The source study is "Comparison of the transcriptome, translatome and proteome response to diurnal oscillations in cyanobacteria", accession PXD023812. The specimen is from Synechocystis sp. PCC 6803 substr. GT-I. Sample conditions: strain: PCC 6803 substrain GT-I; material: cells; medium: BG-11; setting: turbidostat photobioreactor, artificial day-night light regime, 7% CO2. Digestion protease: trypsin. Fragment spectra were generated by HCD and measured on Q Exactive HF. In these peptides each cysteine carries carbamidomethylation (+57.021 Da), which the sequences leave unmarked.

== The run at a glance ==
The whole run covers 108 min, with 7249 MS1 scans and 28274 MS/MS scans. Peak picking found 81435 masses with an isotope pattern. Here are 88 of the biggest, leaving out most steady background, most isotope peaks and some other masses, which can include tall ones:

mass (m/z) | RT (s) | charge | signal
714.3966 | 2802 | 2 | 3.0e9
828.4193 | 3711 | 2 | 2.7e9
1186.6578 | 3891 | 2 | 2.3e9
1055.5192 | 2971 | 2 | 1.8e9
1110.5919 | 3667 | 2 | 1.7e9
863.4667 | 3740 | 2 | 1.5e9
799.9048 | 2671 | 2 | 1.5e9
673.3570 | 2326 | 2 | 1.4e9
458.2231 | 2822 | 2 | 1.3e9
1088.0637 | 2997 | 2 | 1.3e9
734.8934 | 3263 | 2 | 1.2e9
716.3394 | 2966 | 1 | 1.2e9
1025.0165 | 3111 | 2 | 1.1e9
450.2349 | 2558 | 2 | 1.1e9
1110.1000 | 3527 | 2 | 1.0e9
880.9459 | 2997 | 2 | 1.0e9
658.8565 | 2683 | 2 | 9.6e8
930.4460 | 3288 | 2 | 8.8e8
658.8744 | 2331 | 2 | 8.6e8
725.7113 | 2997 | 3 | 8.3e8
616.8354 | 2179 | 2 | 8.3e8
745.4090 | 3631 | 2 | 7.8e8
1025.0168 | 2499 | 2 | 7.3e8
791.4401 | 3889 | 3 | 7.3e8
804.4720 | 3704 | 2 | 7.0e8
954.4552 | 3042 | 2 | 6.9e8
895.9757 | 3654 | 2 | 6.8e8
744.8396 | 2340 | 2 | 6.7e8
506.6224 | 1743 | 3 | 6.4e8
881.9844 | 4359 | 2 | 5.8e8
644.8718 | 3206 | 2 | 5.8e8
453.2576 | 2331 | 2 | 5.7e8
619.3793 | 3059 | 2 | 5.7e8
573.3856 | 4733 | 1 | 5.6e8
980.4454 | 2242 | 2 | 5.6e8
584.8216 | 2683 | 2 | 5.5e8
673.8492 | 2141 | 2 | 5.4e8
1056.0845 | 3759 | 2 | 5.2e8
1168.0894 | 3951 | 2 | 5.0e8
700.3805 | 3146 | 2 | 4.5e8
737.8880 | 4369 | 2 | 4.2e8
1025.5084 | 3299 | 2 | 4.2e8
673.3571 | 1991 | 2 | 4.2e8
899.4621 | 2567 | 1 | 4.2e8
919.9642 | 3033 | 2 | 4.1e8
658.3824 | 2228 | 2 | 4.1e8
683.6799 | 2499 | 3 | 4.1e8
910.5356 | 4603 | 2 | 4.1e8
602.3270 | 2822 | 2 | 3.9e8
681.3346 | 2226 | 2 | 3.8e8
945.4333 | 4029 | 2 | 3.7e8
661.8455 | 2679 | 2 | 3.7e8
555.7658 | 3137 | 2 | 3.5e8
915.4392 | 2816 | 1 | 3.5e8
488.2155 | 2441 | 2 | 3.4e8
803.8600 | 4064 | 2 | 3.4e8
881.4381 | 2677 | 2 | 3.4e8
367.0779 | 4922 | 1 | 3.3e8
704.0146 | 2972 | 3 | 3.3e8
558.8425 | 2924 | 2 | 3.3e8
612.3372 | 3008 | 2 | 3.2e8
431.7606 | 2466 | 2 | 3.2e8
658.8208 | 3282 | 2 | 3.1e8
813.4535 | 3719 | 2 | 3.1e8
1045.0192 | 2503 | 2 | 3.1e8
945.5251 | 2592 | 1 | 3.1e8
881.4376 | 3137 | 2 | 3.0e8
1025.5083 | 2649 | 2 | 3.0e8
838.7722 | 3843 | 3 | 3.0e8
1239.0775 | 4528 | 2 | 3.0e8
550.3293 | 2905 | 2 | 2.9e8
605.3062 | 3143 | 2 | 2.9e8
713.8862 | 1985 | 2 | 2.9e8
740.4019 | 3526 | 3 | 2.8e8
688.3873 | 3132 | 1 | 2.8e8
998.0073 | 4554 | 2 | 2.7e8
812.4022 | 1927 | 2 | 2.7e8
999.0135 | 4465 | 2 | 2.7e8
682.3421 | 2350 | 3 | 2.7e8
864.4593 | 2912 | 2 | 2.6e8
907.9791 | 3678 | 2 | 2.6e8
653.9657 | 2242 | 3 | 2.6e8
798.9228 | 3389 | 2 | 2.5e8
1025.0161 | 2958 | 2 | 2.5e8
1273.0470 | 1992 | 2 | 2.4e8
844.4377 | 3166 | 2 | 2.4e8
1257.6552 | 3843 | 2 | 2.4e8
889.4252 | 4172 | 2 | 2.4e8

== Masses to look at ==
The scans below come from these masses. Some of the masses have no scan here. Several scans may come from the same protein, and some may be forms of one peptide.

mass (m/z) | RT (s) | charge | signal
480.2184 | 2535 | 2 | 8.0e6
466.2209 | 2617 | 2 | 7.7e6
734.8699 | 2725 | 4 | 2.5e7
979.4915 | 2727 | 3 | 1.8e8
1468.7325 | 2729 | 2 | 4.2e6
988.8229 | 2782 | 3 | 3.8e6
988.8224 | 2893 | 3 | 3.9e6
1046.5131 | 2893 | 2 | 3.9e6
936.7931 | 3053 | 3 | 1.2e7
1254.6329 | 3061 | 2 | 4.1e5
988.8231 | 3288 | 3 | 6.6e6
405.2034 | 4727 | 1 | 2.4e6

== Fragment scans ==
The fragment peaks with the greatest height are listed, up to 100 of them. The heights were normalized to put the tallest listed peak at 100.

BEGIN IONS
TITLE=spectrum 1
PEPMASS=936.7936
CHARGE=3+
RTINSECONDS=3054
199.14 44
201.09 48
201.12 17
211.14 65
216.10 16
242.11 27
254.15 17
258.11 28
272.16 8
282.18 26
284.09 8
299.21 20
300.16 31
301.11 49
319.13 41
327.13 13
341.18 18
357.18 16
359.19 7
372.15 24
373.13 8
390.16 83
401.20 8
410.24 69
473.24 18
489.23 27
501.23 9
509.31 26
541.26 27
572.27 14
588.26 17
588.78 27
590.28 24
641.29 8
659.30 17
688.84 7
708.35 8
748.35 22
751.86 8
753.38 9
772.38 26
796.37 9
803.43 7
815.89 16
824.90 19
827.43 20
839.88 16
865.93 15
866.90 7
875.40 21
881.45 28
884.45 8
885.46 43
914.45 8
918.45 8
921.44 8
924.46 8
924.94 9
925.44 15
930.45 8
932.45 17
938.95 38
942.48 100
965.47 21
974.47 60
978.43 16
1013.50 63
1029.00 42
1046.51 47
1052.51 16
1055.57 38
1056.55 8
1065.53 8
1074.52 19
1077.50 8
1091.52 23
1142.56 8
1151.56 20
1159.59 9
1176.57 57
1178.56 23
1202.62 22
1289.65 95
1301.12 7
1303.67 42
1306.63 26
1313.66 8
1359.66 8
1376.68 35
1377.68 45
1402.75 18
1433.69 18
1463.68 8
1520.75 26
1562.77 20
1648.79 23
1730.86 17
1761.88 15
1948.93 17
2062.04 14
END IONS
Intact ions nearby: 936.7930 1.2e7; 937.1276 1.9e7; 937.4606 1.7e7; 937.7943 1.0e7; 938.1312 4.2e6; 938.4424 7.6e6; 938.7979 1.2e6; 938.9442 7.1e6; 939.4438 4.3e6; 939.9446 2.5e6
Rank 1: VVSQADARGEYLSGSQLDALSATVAEGN
Est. probability: 0.99
Not ruled out: nothing close
Protein: C-phycocyanin beta subunit (cpcB, Q54714)
Ions assigned: 199.14 -> b2 | 201.09 -> AE internal | 201.12 -> LS internal | 216.10 -> SQ internal | 254.15 -> ALS-H2O internal | 258.11 -> ADA internal | 272.16 -> ALS internal | 300.16 -> LDA internal | 301.11 -> y3-H2O | 319.13 -> y3 | 357.18 -> QLD internal | 359.19 -> SATV internal | 372.15 -> y4-H2O | 373.13 -> y4-NH3 | 390.16 -> y4 | 401.20 -> TVAE internal | 489.23 -> y5 | 572.27 -> y6-H2O | 588.78 -> b11 2+ | 590.28 -> y6 | 688.84 -> b13 2+ | 708.35 -> b14-H2O 2+ | 748.35 -> y8 | 751.86 -> b15-H2O 2+ | 815.89 -> b16-H2O 2+ | 824.90 -> b16 2+ | 827.43 -> b8 | 881.45 -> b17 2+ | 884.45 -> b9 | 914.45 -> y10-H2O | 930.45 -> b18-NH3 2+ | 938.95 -> b18 2+ | 965.47 -> b19-H2O 2+ | 974.47 -> b19 2+ | 1013.50 -> b10 | 1065.53 -> b21-H2O 2+ | 1074.52 -> b21 2+ | 1142.56 -> y12-H2O | 1151.56 -> b23-H2O 2+ | 1176.57 -> b11 | 1289.65 -> b12 | 1359.66 -> b13-NH3 | 1376.68 -> b13 | 1377.68 -> b13 isotope | 1433.69 -> b14 | 1520.75 -> b15 | 1648.79 -> b16 | 1761.88 -> b17

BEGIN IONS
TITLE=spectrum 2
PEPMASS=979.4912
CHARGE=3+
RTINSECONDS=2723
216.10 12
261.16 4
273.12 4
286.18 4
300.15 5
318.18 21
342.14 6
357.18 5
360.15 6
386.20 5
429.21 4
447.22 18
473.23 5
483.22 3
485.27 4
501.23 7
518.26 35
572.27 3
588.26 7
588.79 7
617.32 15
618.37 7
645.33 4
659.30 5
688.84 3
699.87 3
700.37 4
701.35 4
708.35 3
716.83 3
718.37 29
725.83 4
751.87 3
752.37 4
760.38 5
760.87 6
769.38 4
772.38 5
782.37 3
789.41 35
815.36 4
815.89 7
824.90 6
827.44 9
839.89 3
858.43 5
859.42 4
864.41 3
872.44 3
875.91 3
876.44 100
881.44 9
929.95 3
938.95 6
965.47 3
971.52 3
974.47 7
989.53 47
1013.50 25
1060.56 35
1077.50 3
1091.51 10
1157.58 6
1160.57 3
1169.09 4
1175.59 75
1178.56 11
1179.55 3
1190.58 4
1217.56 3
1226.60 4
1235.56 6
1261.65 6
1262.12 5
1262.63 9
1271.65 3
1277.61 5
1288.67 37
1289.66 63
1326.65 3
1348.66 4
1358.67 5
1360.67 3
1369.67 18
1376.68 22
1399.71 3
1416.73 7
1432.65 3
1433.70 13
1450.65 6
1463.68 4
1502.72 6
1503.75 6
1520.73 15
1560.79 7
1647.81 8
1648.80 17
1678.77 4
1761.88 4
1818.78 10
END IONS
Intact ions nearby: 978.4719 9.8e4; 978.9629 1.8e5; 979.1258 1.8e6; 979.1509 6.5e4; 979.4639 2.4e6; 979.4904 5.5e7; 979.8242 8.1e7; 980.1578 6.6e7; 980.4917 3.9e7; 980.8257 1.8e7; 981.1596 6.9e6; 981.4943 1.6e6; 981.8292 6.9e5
Relative to scan 1, this peptide measures about 128.09 Da heavier. Shared peaks include that scan's b14, b15, b16, b16 2+, b17, b17 2+, b18 2+ and b19 2+. Moved by the same mass: that scan's y3 to 447.22 (y4 here), y4 to 518.26 (y5 here), y5 to 617.32 (y6 here), y6 to 718.37 (y7 here), y8 to 876.44 (y9 here).
Rank 1: VVSQADARGEYLSGSQLDALSATVAEGNK
Est. probability: 0.99
Not ruled out: nothing close
Protein: C-phycocyanin beta subunit (cpcB, Q54714)
Ions assigned: 216.10 -> SQ internal | 261.16 -> y2 | 273.12 -> GSQ internal | 286.18 -> b3 | 300.15 -> LDA internal | 318.18 -> y3 | 357.18 -> QLD internal | 360.15 -> SGSQ internal | 386.20 -> y8-H2O 2+ | 429.21 -> y4-H2O | 447.22 -> y4 | 485.27 -> b5 | 501.23 -> y5-NH3 | 518.26 -> y5 | 588.79 -> b11 2+ | 617.32 -> y6 | 645.33 -> b12 2+ | 688.84 -> b13 2+ | 699.87 -> y14-H2O 2+ | 700.37 -> y7-H2O | 701.35 -> y7-NH3 | 708.35 -> b14-H2O 2+ | 718.37 -> y7 | 751.87 -> b15-H2O 2+ | 752.37 -> b15-H2O 2+ isotope | 760.87 -> b15 2+ | 772.38 -> y8-NH3 | 789.41 -> y8 | 815.89 -> b16-H2O 2+ | 824.90 -> b16 2+ | 827.44 -> b8 | 858.43 -> y9-H2O | 859.42 -> y9-NH3 | 872.44 -> b17-H2O 2+ | 876.44 -> y9 | 881.44 -> b17 2+ | 929.95 -> b18-H2O 2+ | 938.95 -> b18 2+ | 965.47 -> b19-H2O 2+ | 971.52 -> y10-H2O | 974.47 -> b19 2+ | 989.53 -> y10 | 1013.50 -> b10 | 1060.56 -> y11 | 1157.58 -> y12-H2O | 1160.57 -> b23 2+ | 1169.09 -> y23 2+ | 1175.59 -> y12 | 1226.60 -> y24 2+ | 1261.65 -> a12 | 1262.12 -> y25 2+ | 1262.63 -> y25 2+ isotope | 1288.67 -> y13 | 1289.66 -> b12 | 1358.67 -> b13-H2O | 1360.67 -> y27-H2O 2+ | 1369.67 -> y27 2+ | 1376.68 -> b13 | 1399.71 -> y14-NH3 | 1416.73 -> y14 | 1433.70 -> b14 | 1502.72 -> b15-H2O | 1520.73 -> b15 | 1560.79 -> y16 | 1647.81 -> y17 | 1648.80 -> b16 | 1761.88 -> b17

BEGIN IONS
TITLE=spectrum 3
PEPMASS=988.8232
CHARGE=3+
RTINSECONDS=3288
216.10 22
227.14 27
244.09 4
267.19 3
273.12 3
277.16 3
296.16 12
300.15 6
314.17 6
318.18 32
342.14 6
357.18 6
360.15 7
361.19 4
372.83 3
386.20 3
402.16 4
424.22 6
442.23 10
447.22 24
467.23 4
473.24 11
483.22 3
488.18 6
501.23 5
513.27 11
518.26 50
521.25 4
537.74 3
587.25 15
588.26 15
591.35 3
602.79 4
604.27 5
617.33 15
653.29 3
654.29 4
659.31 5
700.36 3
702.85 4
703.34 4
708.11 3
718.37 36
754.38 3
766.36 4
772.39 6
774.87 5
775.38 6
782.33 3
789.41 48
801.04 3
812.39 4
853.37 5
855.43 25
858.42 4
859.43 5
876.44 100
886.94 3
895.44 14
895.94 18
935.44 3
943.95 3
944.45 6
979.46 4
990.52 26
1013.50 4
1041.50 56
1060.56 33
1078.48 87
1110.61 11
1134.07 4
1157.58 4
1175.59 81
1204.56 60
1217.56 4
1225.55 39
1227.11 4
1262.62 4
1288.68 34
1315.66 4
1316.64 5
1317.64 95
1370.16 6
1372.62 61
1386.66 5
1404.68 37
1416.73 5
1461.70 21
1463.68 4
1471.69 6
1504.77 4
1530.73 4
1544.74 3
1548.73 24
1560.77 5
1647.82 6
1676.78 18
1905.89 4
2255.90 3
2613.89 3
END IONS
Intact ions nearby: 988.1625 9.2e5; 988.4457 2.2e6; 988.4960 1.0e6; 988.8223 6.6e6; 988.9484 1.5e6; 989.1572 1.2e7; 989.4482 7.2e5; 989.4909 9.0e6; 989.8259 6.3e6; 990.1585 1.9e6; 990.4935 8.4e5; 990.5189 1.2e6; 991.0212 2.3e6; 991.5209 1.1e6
Relative to scan 2, the neutral mass is about 28.00 Da heavier. Recurring here: that scan's y7, y8, y9, y11, y12, y13, y14 and y17. Moved by the same mass, divided by the ion's charge: that scan's b3 to 314.17, b5 to 513.27, b8 to 855.43, b10 to 1041.50, b11 2+ to 602.79.
Rank 1: [+27.9949]-VVSQADARGEYLSGSQLDALSATVAEGNK
Est. probability: 0.75
Not ruled out: something unlisted, 0.25
Protein: C-phycocyanin beta subunit (cpcB, Q54714), if the peptide is right
Ions assigned: 216.10 -> SQ internal | 227.14 -> b2 | 273.12 -> GSQ internal | 277.16 -> YL internal | 296.16 -> b3-H2O | 300.15 -> LDA internal | 314.17 -> b3 | 318.18 -> y3 | 357.18 -> QLD internal | 360.15 -> SGSQ internal | 386.20 -> y8-H2O 2+ | 402.16 -> SQAD internal | 424.22 -> b4-H2O | 442.23 -> b4 | 447.22 -> y4 | 501.23 -> y5-NH3 | 513.27 -> b5 | 518.26 -> y5 | 521.25 -> b10 2+ | 602.79 -> b11 2+ | 617.33 -> y6 | 700.36 -> y7-H2O | 718.37 -> y7 | 772.39 -> y8-NH3 | 774.87 -> b15 2+ | 789.41 -> y8 | 855.43 -> b8 | 876.44 -> y9 | 895.44 -> b17 2+ | 895.94 -> b17 2+ isotope | 943.95 -> b18-H2O 2+ | 944.45 -> b18-H2O 2+ isotope | 979.46 -> b19-H2O 2+ | 1013.50 -> a10 | 1041.50 -> b10 | 1060.56 -> y11 | 1157.58 -> y12-H2O | 1175.59 -> y12 | 1204.56 -> b11 | 1288.68 -> y13 | 1317.64 -> b12 | 1386.66 -> b13-H2O | 1404.68 -> b13 | 1416.73 -> y14 | 1461.70 -> b14 | 1530.73 -> b15-H2O | 1548.73 -> b15 | 1647.82 -> y17 | 1676.78 -> b16

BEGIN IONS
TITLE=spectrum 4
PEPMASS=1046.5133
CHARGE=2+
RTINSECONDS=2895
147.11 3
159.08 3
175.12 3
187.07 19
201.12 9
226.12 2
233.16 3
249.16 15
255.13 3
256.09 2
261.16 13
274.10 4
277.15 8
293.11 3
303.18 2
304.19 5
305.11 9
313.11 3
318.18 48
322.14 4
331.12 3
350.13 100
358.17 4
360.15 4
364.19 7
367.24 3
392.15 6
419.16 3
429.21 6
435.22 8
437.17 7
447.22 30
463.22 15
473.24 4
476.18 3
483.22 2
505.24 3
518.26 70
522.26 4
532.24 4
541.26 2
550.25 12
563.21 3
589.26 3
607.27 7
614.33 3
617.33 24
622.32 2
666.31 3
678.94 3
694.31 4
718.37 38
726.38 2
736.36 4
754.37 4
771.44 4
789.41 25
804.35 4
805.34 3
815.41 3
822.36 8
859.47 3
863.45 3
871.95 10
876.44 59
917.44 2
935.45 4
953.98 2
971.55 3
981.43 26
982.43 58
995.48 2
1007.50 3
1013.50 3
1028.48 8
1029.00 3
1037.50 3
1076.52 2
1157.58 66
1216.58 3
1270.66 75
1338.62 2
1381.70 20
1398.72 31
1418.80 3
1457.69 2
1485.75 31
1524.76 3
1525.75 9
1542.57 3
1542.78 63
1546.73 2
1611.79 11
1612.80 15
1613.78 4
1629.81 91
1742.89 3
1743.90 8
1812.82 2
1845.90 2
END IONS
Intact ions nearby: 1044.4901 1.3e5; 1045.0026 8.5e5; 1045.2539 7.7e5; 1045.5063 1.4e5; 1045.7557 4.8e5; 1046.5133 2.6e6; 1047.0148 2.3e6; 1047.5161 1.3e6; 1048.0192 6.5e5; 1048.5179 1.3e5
Compared with scan 2, the neutral mass is about 844.44 Da lighter. The peaks in common include that scan's y2, y3, y4, y5, y6, y7, y8 and y9.
Rank 1: GEYLSGSQLD[-18.0106]ALSATVAEGNK
Est. probability: 0.85
Not ruled out: something unlisted, 0.15
Protein: C-phycocyanin beta subunit (cpcB, Q54714)
Ions assigned: 147.11 -> y1 | 159.08 -> a2 | 187.07 -> b2 | 201.12 -> LS internal | 249.16 -> YL-CO internal | 261.16 -> y2 | 277.15 -> YL internal | 293.11 -> EY internal | 318.18 -> y3 | 322.14 -> a3 | 350.13 -> b3 | 360.15 -> SGSQ internal | 364.19 -> YLS internal | 429.21 -> y4-H2O | 435.22 -> a4 | 447.22 -> y4 | 463.22 -> b4 | 518.26 -> y5 | 522.26 -> a5 | 532.24 -> b5-H2O | 550.25 -> b5 | 589.26 -> b6-H2O | 607.27 -> b6 | 617.33 -> y6 | 666.31 -> a7 | 694.31 -> b7 | 718.37 -> y7 | 789.41 -> y8 | 804.35 -> b8-H2O | 805.34 -> b8-NH3 | 815.41 -> y17 2+ | 822.36 -> b8 | 871.95 -> y18 2+ | 876.44 -> y9 | 917.44 -> b9-H2O | 935.45 -> b9 | 1037.50 -> p-H2O 2+ | 1157.58 -> y12 | 1216.58 -> b12 | 1270.66 -> y13 | 1381.70 -> y14-NH3 | 1398.72 -> y14 | 1457.69 -> b15-H2O | 1485.75 -> y15 | 1524.76 -> y16-H2O | 1525.75 -> y16-NH3 | 1542.78 -> y16 | 1611.79 -> y17-H2O | 1612.80 -> y17-H2O isotope | 1629.81 -> y17 | 1742.89 -> y18

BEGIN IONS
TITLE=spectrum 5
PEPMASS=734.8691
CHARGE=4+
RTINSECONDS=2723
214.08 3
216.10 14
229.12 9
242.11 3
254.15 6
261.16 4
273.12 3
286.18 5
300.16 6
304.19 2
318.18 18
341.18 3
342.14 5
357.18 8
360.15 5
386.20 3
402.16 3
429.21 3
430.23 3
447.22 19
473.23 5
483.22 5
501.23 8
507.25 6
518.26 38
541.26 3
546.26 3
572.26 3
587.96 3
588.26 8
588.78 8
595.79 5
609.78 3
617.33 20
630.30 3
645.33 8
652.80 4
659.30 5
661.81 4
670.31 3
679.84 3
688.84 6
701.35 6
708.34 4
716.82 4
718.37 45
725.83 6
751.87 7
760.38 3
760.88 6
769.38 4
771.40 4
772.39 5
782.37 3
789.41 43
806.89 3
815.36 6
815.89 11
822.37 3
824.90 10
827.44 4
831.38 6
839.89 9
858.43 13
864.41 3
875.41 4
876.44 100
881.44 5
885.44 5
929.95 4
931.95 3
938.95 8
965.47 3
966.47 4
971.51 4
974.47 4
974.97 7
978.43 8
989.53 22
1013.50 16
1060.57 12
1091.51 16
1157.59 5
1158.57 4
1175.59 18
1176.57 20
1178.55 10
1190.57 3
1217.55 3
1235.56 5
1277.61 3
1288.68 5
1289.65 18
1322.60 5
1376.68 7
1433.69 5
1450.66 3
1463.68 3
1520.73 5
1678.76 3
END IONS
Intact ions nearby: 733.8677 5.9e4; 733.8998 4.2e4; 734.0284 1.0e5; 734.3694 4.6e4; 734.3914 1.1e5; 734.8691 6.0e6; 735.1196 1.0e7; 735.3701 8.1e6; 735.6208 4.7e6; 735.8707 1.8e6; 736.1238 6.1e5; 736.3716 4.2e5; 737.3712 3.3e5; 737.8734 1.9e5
Same neutral mass as scan 2, in a different charge state and at about the same time. Shared peaks include that scan's y6, y7, y8, y9, y10, y11, y12 and y13.
Rank 1: VVSQADARGEYLSGSQLDALSATVAEGNK
Est. probability: 0.99
Not ruled out: nothing close
Protein: C-phycocyanin beta subunit (cpcB, Q54714)
Ions assigned: 216.10 -> SQ internal | 229.12 -> LD internal | 261.16 -> y2 | 273.12 -> GSQ internal | 286.18 -> b3 | 300.16 -> LDA internal | 318.18 -> y3 | 357.18 -> QLD internal | 360.15 -> SGSQ internal | 386.20 -> y8-H2O 2+ | 402.16 -> SQAD internal | 429.21 -> y4-H2O | 447.22 -> y4 | 501.23 -> y5-NH3 | 507.25 -> b10 2+ | 518.26 -> y5 | 588.78 -> b11 2+ | 617.33 -> y6 | 645.33 -> b12 2+ | 679.84 -> b13-H2O 2+ | 688.84 -> b13 2+ | 701.35 -> y7-NH3 | 708.34 -> b14-H2O 2+ | 718.37 -> y7 | 751.87 -> b15-H2O 2+ | 760.88 -> b15 2+ | 771.40 -> y8-H2O | 772.39 -> y8-NH3 | 789.41 -> y8 | 815.89 -> b16-H2O 2+ | 824.90 -> b16 2+ | 827.44 -> b8 | 858.43 -> y9-H2O | 876.44 -> y9 | 881.44 -> b17 2+ | 929.95 -> b18-H2O 2+ | 938.95 -> b18 2+ | 965.47 -> b19-H2O 2+ | 971.51 -> y10-H2O | 974.47 -> b19 2+ | 974.97 -> b19 2+ isotope | 989.53 -> y10 | 1013.50 -> b10 | 1060.57 -> y11 | 1157.59 -> y12-H2O | 1175.59 -> y12 | 1176.57 -> b11 | 1288.68 -> y13 | 1289.65 -> b12 | 1376.68 -> b13 | 1433.69 -> b14 | 1520.73 -> b15

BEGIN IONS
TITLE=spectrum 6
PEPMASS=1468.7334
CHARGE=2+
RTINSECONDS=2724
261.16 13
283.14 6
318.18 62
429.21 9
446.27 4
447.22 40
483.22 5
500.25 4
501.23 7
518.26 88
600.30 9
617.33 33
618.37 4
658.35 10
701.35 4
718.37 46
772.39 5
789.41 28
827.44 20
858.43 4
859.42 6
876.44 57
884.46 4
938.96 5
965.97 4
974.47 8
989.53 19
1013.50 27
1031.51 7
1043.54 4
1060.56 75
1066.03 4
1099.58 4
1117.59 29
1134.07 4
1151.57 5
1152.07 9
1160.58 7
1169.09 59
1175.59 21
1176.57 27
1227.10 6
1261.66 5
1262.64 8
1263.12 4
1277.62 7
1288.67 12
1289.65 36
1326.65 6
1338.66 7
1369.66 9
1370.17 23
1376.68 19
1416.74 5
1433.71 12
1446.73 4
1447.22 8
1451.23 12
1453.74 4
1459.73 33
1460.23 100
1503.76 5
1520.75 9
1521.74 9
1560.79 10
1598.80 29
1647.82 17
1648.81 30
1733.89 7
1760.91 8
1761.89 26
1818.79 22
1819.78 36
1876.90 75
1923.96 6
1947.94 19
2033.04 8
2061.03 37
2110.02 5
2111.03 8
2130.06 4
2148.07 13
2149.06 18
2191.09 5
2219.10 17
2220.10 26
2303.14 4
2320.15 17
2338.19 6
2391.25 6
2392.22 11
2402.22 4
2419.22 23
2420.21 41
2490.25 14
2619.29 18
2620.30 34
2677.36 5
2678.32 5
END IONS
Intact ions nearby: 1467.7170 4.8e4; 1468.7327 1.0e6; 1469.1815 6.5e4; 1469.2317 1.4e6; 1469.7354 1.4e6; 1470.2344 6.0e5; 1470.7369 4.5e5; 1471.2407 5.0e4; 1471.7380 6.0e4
The same neutral mass as scan 2, in a different charge state and at about the same time. Recurring here: scan 2's y11, y12, y13, y14, y16, y17, y23 2+ and y27 2+.
Rank 1: VVSQADARGEYLSGSQLDALSATVAEGNK
Est. probability: 0.99
Not ruled out: nothing close
Protein: C-phycocyanin beta subunit (cpcB, Q54714)
Ions assigned: 261.16 -> y2 | 318.18 -> y3 | 429.21 -> y4-H2O | 447.22 -> y4 | 500.25 -> y5-H2O | 501.23 -> y5-NH3 | 518.26 -> y5 | 600.30 -> b6 | 617.33 -> y6 | 701.35 -> y7-NH3 | 718.37 -> y7 | 772.39 -> y8-NH3 | 789.41 -> y8 | 827.44 -> b8 | 858.43 -> y9-H2O | 859.42 -> y9-NH3 | 876.44 -> y9 | 884.46 -> b9 | 938.96 -> b18 2+ | 965.97 -> b19-NH3 2+ | 974.47 -> b19 2+ | 989.53 -> y10 | 1013.50 -> b10 | 1043.54 -> y11-NH3 | 1060.56 -> y11 | 1066.03 -> b21-NH3 2+ | 1151.57 -> b23-H2O 2+ | 1152.07 -> b23-NH3 2+ | 1160.58 -> b23 2+ | 1169.09 -> y23 2+ | 1175.59 -> y12 | 1176.57 -> b11 | 1261.66 -> a12 | 1288.67 -> y13 | 1289.65 -> b12 | 1338.66 -> b27 2+ | 1369.66 -> y27 2+ | 1370.17 -> y27 2+ isotope | 1376.68 -> b13 | 1416.74 -> y14 | 1433.71 -> b14 | 1459.73 -> p-H2O 2+ | 1460.23 -> p-NH3 2+ | 1503.76 -> y15 | 1520.75 -> b15 | 1521.74 -> b15 isotope | 1560.79 -> y16 | 1647.82 -> y17 | 1648.81 -> b16 | 1733.89 -> a17 | 1760.91 -> y18 | 1761.89 -> b17 | 1876.90 -> b18 | 1923.96 -> y19 | 1947.94 -> b19 | 2033.04 -> a20 | 2061.03 -> b20 | 2110.02 -> y21 | 2111.03 -> y21 isotope | 2130.06 -> b21-H2O | 2148.07 -> b21 | 2149.06 -> b21 isotope | 2191.09 -> a22 | 2219.10 -> b22 | 2220.10 -> b22 isotope | 2320.15 -> b23 | 2419.22 -> b24 | 2420.21 -> b24 isotope | 2490.25 -> b25 | 2619.29 -> b26 | 2620.30 -> b26 isotope

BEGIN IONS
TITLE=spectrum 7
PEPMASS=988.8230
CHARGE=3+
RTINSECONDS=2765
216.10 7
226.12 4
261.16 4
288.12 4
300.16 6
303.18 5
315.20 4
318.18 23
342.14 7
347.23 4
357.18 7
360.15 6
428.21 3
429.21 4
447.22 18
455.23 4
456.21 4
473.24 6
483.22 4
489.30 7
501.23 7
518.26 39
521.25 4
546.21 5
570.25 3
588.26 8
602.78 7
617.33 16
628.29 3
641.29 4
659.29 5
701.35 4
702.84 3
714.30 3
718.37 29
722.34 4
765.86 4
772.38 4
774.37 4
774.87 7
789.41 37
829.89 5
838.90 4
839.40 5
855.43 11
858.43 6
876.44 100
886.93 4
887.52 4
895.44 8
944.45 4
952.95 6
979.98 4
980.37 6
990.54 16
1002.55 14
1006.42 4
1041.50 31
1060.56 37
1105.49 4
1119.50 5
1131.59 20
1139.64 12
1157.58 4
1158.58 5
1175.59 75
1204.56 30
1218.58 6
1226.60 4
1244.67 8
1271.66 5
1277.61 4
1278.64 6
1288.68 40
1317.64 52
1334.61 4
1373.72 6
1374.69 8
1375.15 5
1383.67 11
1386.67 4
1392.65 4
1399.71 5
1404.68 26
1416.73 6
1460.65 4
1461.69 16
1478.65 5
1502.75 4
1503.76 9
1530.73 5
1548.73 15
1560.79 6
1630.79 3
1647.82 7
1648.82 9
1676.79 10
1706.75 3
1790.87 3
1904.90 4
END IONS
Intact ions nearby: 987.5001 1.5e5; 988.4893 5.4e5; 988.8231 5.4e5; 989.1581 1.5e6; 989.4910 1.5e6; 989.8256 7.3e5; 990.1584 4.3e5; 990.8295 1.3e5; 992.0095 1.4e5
Against scan 6, the neutral mass is about 27.99 Da heavier. Shared peaks include that scan's y9, y11, y12, y13, y14, y15, y16 and y17. Moved by the same mass: that scan's b6 to 628.29, b8 to 855.43, b10 to 1041.50, b11 to 1204.56, b12 to 1317.64.
Rank 1: VVS[+27.9949]QADARGEYLSGSQLDALSATVAEGNK
Est. probability: 0.85
Not ruled out: something unlisted, 0.15
Protein: C-phycocyanin beta subunit (cpcB, Q54714)
Ions assigned: 216.10 -> SQ internal | 261.16 -> y2 | 300.16 -> LDA internal | 318.18 -> y3 | 357.18 -> QLD internal | 360.15 -> SGSQ internal | 428.21 -> b8 2+ | 429.21 -> y4-H2O | 447.22 -> y4 | 501.23 -> y5-NH3 | 518.26 -> y5 | 521.25 -> b10 2+ | 602.78 -> b11 2+ | 617.33 -> y6 | 628.29 -> b6 | 701.35 -> y7-NH3 | 702.84 -> b13 2+ | 718.37 -> y7 | 722.34 -> b14-H2O 2+ | 765.86 -> b15-H2O 2+ | 772.38 -> y8-NH3 | 774.87 -> b15 2+ | 789.41 -> y8 | 829.89 -> b16-H2O 2+ | 838.90 -> b16 2+ | 839.40 -> b16 2+ isotope | 855.43 -> b8 | 858.43 -> y9-H2O | 876.44 -> y9 | 886.93 -> b17-NH3 2+ | 895.44 -> b17 2+ | 944.45 -> b18-NH3 2+ | 952.95 -> b18 2+ | 1041.50 -> b10 | 1060.56 -> y11 | 1157.58 -> y12-H2O | 1175.59 -> y12 | 1204.56 -> b11 | 1226.60 -> y24 2+ | 1271.66 -> y13-NH3 | 1288.68 -> y13 | 1317.64 -> b12 | 1375.15 -> y27-NH3 2+ | 1383.67 -> y27 2+ | 1386.67 -> b13-H2O | 1399.71 -> y14-NH3 | 1404.68 -> b13 | 1416.73 -> y14 | 1461.69 -> b14 | 1503.76 -> y15 | 1530.73 -> b15-H2O | 1548.73 -> b15 | 1560.79 -> y16 | 1630.79 -> y17-NH3 | 1647.82 -> y17 | 1648.82 -> y17 isotope | 1676.79 -> b16 | 1904.90 -> b18

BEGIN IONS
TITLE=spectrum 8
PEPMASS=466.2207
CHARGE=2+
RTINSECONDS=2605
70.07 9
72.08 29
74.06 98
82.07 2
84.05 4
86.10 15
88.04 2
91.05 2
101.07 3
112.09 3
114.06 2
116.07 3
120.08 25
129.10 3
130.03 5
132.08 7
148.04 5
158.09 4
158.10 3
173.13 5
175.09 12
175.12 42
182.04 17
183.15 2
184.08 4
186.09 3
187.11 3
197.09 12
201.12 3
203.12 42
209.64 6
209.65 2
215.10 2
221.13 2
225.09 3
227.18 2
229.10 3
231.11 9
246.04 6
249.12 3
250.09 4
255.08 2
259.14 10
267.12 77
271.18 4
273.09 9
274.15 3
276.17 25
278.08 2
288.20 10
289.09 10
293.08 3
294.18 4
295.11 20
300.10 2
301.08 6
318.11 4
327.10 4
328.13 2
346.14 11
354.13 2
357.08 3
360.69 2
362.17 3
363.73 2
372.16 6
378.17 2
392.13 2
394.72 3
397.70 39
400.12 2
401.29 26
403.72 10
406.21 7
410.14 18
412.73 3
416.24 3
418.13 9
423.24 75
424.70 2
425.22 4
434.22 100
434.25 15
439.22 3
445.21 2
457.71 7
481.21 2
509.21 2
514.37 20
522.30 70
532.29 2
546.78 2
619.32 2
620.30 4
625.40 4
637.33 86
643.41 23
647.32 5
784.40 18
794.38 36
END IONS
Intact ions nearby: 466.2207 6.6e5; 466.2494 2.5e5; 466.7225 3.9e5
Rank 1: M[+15.9949]FDVFTR
Est. probability: 0.99
Not ruled out: nothing close
Protein: C-phycocyanin beta subunit (cpcB, Q54714)
Ions assigned: 72.08 -> immonium V | 74.06 -> immonium T | 88.04 -> immonium D | 112.09 -> immonium R-NH3 | 120.08 -> immonium F | 158.09 -> y1-NH3 | 175.12 -> y1 | 187.11 -> DV-CO internal | 215.10 -> DV internal | 221.13 -> FT-CO internal | 231.11 -> b2-CH4SO | 249.12 -> FT internal | 259.14 -> y2-NH3 | 267.12 -> a2 | 276.17 -> y2 | 295.11 -> b2 | 346.14 -> b3-CH4SO | 362.17 -> FDV internal | 392.13 -> b3-H2O | 406.21 -> y3-NH3 | 410.14 -> b3 | 423.24 -> y3 | 434.22 -> p-CH4SO 2+ | 445.21 -> b4-CH4SO | 457.71 -> p-NH3 2+ | 481.21 -> a4 | 509.21 -> b4 | 522.30 -> y4 | 619.32 -> y5-H2O | 620.30 -> y5-NH3 | 637.33 -> y5 | 784.40 -> y6

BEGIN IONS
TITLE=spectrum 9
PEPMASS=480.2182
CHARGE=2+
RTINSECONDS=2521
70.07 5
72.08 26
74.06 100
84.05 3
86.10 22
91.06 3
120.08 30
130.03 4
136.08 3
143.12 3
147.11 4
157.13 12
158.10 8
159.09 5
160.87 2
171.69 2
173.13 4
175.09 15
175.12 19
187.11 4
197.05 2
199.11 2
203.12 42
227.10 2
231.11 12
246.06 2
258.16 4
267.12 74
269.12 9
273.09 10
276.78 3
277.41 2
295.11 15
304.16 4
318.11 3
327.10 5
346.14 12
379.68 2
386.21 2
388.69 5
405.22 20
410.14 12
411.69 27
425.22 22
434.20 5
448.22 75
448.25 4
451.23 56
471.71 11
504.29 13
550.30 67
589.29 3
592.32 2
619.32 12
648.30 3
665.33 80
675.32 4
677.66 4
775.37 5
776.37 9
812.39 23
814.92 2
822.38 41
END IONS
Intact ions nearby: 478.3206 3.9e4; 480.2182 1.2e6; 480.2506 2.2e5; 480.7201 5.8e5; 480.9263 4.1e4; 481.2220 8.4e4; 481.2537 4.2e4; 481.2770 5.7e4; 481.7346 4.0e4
Compared with scan 8, this peptide measures about 28.00 Da heavier. The peaks in common include scan 8's b2, b3 and y1. Shifted by that mass: scan 8's y2 to 304.16, y3 to 451.23, y4 to 550.30, y5 to 665.33, y6 to 812.39.
Rank 1: M[+15.9949]FDVFT[+27.9949]R
Est. probability: 0.90
Not ruled out: nothing close
Protein: C-phycocyanin beta subunit (cpcB, Q54714)
Ions assigned: 72.08 -> immonium V | 120.08 -> immonium F | 175.12 -> y1 | 231.11 -> b2-CH4SO | 267.12 -> a2 | 295.11 -> b2 | 304.16 -> y2 | 346.14 -> b3-CH4SO | 410.14 -> b3 | 434.20 -> y3-NH3 | 448.22 -> p-CH4SO 2+ | 451.23 -> y3 | 471.71 -> p-NH3 2+ | 550.30 -> y4 | 648.30 -> y5-NH3 | 665.33 -> y5 | 812.39 -> y6

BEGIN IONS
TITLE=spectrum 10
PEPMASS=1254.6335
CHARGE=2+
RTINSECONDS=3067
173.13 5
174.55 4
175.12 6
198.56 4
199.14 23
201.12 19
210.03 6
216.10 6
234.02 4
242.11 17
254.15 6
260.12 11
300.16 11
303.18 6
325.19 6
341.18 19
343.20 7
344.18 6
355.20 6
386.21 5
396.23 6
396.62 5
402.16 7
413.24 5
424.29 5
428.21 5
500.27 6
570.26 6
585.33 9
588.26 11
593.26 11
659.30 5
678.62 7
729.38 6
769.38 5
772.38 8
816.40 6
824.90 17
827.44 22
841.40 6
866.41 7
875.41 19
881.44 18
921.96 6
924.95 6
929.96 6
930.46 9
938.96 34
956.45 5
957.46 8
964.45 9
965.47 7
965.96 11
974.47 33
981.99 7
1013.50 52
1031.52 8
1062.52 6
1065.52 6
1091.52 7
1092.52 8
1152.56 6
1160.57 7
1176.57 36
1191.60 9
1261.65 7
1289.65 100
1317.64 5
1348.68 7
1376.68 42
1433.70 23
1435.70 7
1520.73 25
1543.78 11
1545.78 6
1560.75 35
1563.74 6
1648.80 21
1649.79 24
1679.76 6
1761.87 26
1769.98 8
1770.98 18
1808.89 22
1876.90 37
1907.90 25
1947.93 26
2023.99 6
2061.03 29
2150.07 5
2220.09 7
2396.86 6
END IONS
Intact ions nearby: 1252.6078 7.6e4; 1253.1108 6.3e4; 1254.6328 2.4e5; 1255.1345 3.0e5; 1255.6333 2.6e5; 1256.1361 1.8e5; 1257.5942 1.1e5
Against scan 1, the neutral mass is about 300.11 Da lighter. The peaks in common include that scan's b14, b15, b16, b16 2+, b17, b17 2+, b18 2+ and b19 2+.
Rank 1: VVSQADARGEYLSGSQLDALSATVA
Est. probability: 0.99
Not ruled out: nothing close
Protein: C-phycocyanin beta subunit (cpcB, Q54714)
Ions assigned: 173.13 -> LS-CO internal | 199.14 -> b2 | 201.12 -> LS internal | 216.10 -> SQ internal | 242.11 -> SAT-H2O internal | 260.12 -> SAT internal | 300.16 -> LDA internal | 343.20 -> y4-H2O | 386.21 -> VSQA internal | 396.23 -> b4-H2O | 402.16 -> SQAD internal | 413.24 -> LDAL internal | 428.21 -> QLDA internal | 729.38 -> y8-H2O | 816.40 -> b16-NH3 2+ | 824.90 -> b16 2+ | 827.44 -> b8 | 881.44 -> b17 2+ | 929.96 -> b18-H2O 2+ | 930.46 -> b18-H2O 2+ isotope | 938.96 -> b18 2+ | 965.47 -> b19-H2O 2+ | 965.96 -> b19-NH3 2+ | 974.47 -> b19 2+ | 1013.50 -> b10 | 1065.52 -> b21-H2O 2+ | 1160.57 -> b23 2+ | 1176.57 -> b11 | 1261.65 -> a12 | 1289.65 -> b12 | 1348.68 -> a13 | 1376.68 -> b13 | 1433.70 -> b14 | 1520.73 -> b15 | 1648.80 -> b16 | 1649.79 -> b16 isotope | 1761.87 -> b17 | 1876.90 -> b18 | 1947.93 -> b19 | 2023.99 -> y20 | 2061.03 -> b20

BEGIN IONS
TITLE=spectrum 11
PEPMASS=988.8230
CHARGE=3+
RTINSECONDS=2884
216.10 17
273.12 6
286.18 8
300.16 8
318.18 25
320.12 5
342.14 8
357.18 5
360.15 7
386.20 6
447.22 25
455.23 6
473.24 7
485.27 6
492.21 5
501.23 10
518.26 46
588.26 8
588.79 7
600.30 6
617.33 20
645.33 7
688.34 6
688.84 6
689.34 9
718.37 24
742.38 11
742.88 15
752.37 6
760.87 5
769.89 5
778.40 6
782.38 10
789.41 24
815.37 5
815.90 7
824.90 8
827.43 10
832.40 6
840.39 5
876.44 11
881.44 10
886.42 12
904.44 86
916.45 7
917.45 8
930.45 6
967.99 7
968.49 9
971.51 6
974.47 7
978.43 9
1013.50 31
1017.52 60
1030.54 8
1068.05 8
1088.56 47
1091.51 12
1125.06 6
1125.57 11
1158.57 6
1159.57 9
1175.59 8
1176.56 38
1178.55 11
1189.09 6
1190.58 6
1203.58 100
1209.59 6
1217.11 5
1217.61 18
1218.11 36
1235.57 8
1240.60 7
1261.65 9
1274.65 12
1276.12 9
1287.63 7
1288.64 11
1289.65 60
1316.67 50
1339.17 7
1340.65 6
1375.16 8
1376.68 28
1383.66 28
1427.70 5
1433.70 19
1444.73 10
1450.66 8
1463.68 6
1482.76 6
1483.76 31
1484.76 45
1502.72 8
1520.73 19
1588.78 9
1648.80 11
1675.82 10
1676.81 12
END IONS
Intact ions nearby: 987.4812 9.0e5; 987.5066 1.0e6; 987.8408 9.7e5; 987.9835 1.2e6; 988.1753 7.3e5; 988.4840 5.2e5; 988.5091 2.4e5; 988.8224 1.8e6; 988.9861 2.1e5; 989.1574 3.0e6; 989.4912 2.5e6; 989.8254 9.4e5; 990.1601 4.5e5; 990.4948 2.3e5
The same precursor as scan 7, but 2 min later. A modification may sit on another residue here, which would move the fragments between the two sites. Recurring here: scan 7's y3, y4, y5, y6, y7, y8 and y27 2+.
Rank 1: VVSQADARGEYLSGSQLDALS[+27.9949]ATVAEGNK
Est. probability: 0.90
Not ruled out: nothing close
Protein: C-phycocyanin beta subunit (cpcB, Q54714)
Ions assigned: 216.10 -> SQ internal | 273.12 -> GSQ internal | 286.18 -> b3 | 300.16 -> LDA internal | 318.18 -> y3 | 357.18 -> QLD internal | 360.15 -> SGSQ internal | 386.20 -> y8-H2O 2+ | 447.22 -> y4 | 485.27 -> b5 | 501.23 -> y5-NH3 | 518.26 -> y5 | 588.79 -> b11 2+ | 600.30 -> b6 | 617.33 -> y6 | 645.33 -> b12 2+ | 688.84 -> b13 2+ | 689.34 -> b13 2+ isotope | 718.37 -> y7 | 760.87 -> b15 2+ | 789.41 -> y8 | 815.90 -> b16-H2O 2+ | 824.90 -> b16 2+ | 827.43 -> b8 | 881.44 -> b17 2+ | 886.42 -> y9-H2O | 904.44 -> y9 | 930.45 -> b18-NH3 2+ | 974.47 -> b19 2+ | 1013.50 -> b10 | 1017.52 -> y10 | 1088.56 -> y11 | 1176.56 -> b11 | 1203.58 -> y12 | 1240.60 -> y24 2+ | 1261.65 -> a12 | 1276.12 -> y25 2+ | 1289.65 -> b12 | 1316.67 -> y13 | 1375.16 -> y27-NH3 2+ | 1376.68 -> b13 | 1383.66 -> y27 2+ | 1427.70 -> y14-NH3 | 1433.70 -> b14 | 1444.73 -> y14 | 1502.72 -> b15-H2O | 1520.73 -> b15 | 1588.78 -> y16 | 1648.80 -> b16 | 1675.82 -> y17 | 1676.81 -> y17 isotope

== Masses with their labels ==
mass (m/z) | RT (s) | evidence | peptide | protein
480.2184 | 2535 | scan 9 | M[+15.9949]FDVFT[+27.9949]R | cpcB
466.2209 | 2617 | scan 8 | M[+15.9949]FDVFTR | cpcB
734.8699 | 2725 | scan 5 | VVSQADARGEYLSGSQLDALSATVAEGNK | cpcB
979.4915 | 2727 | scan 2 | VVSQADARGEYLSGSQLDALSATVAEGNK | cpcB
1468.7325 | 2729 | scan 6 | VVSQADARGEYLSGSQLDALSATVAEGNK | cpcB
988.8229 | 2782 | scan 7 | VVS[+27.9949]QADARGEYLSGSQLDALSATVAEGNK | cpcB
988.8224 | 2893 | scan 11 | VVSQADARGEYLSGSQLDALS[+27.9949]ATVAEGNK | cpcB
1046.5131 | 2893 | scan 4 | GEYLSGSQLD[-18.0106]ALSATVAEGNK | cpcB
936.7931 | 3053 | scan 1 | VVSQADARGEYLSGSQLDALSATVAEGN | cpcB
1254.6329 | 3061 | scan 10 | VVSQADARGEYLSGSQLDALSATVA | cpcB
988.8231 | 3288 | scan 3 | [+27.9949]-VVSQADARGEYLSGSQLDALSATVAEGNK (uncertain) | cpcB, if the peptide is right
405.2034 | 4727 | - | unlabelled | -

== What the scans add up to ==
- Scans 1, 2, 4, 5, 6, 7, 8, 9, 10 and 11: 5 peptides of C-phycocyanin beta subunit (cpcB, Q54714). These scans cover residues 1-36 of its 172 residues. Scan 3 may belong here too.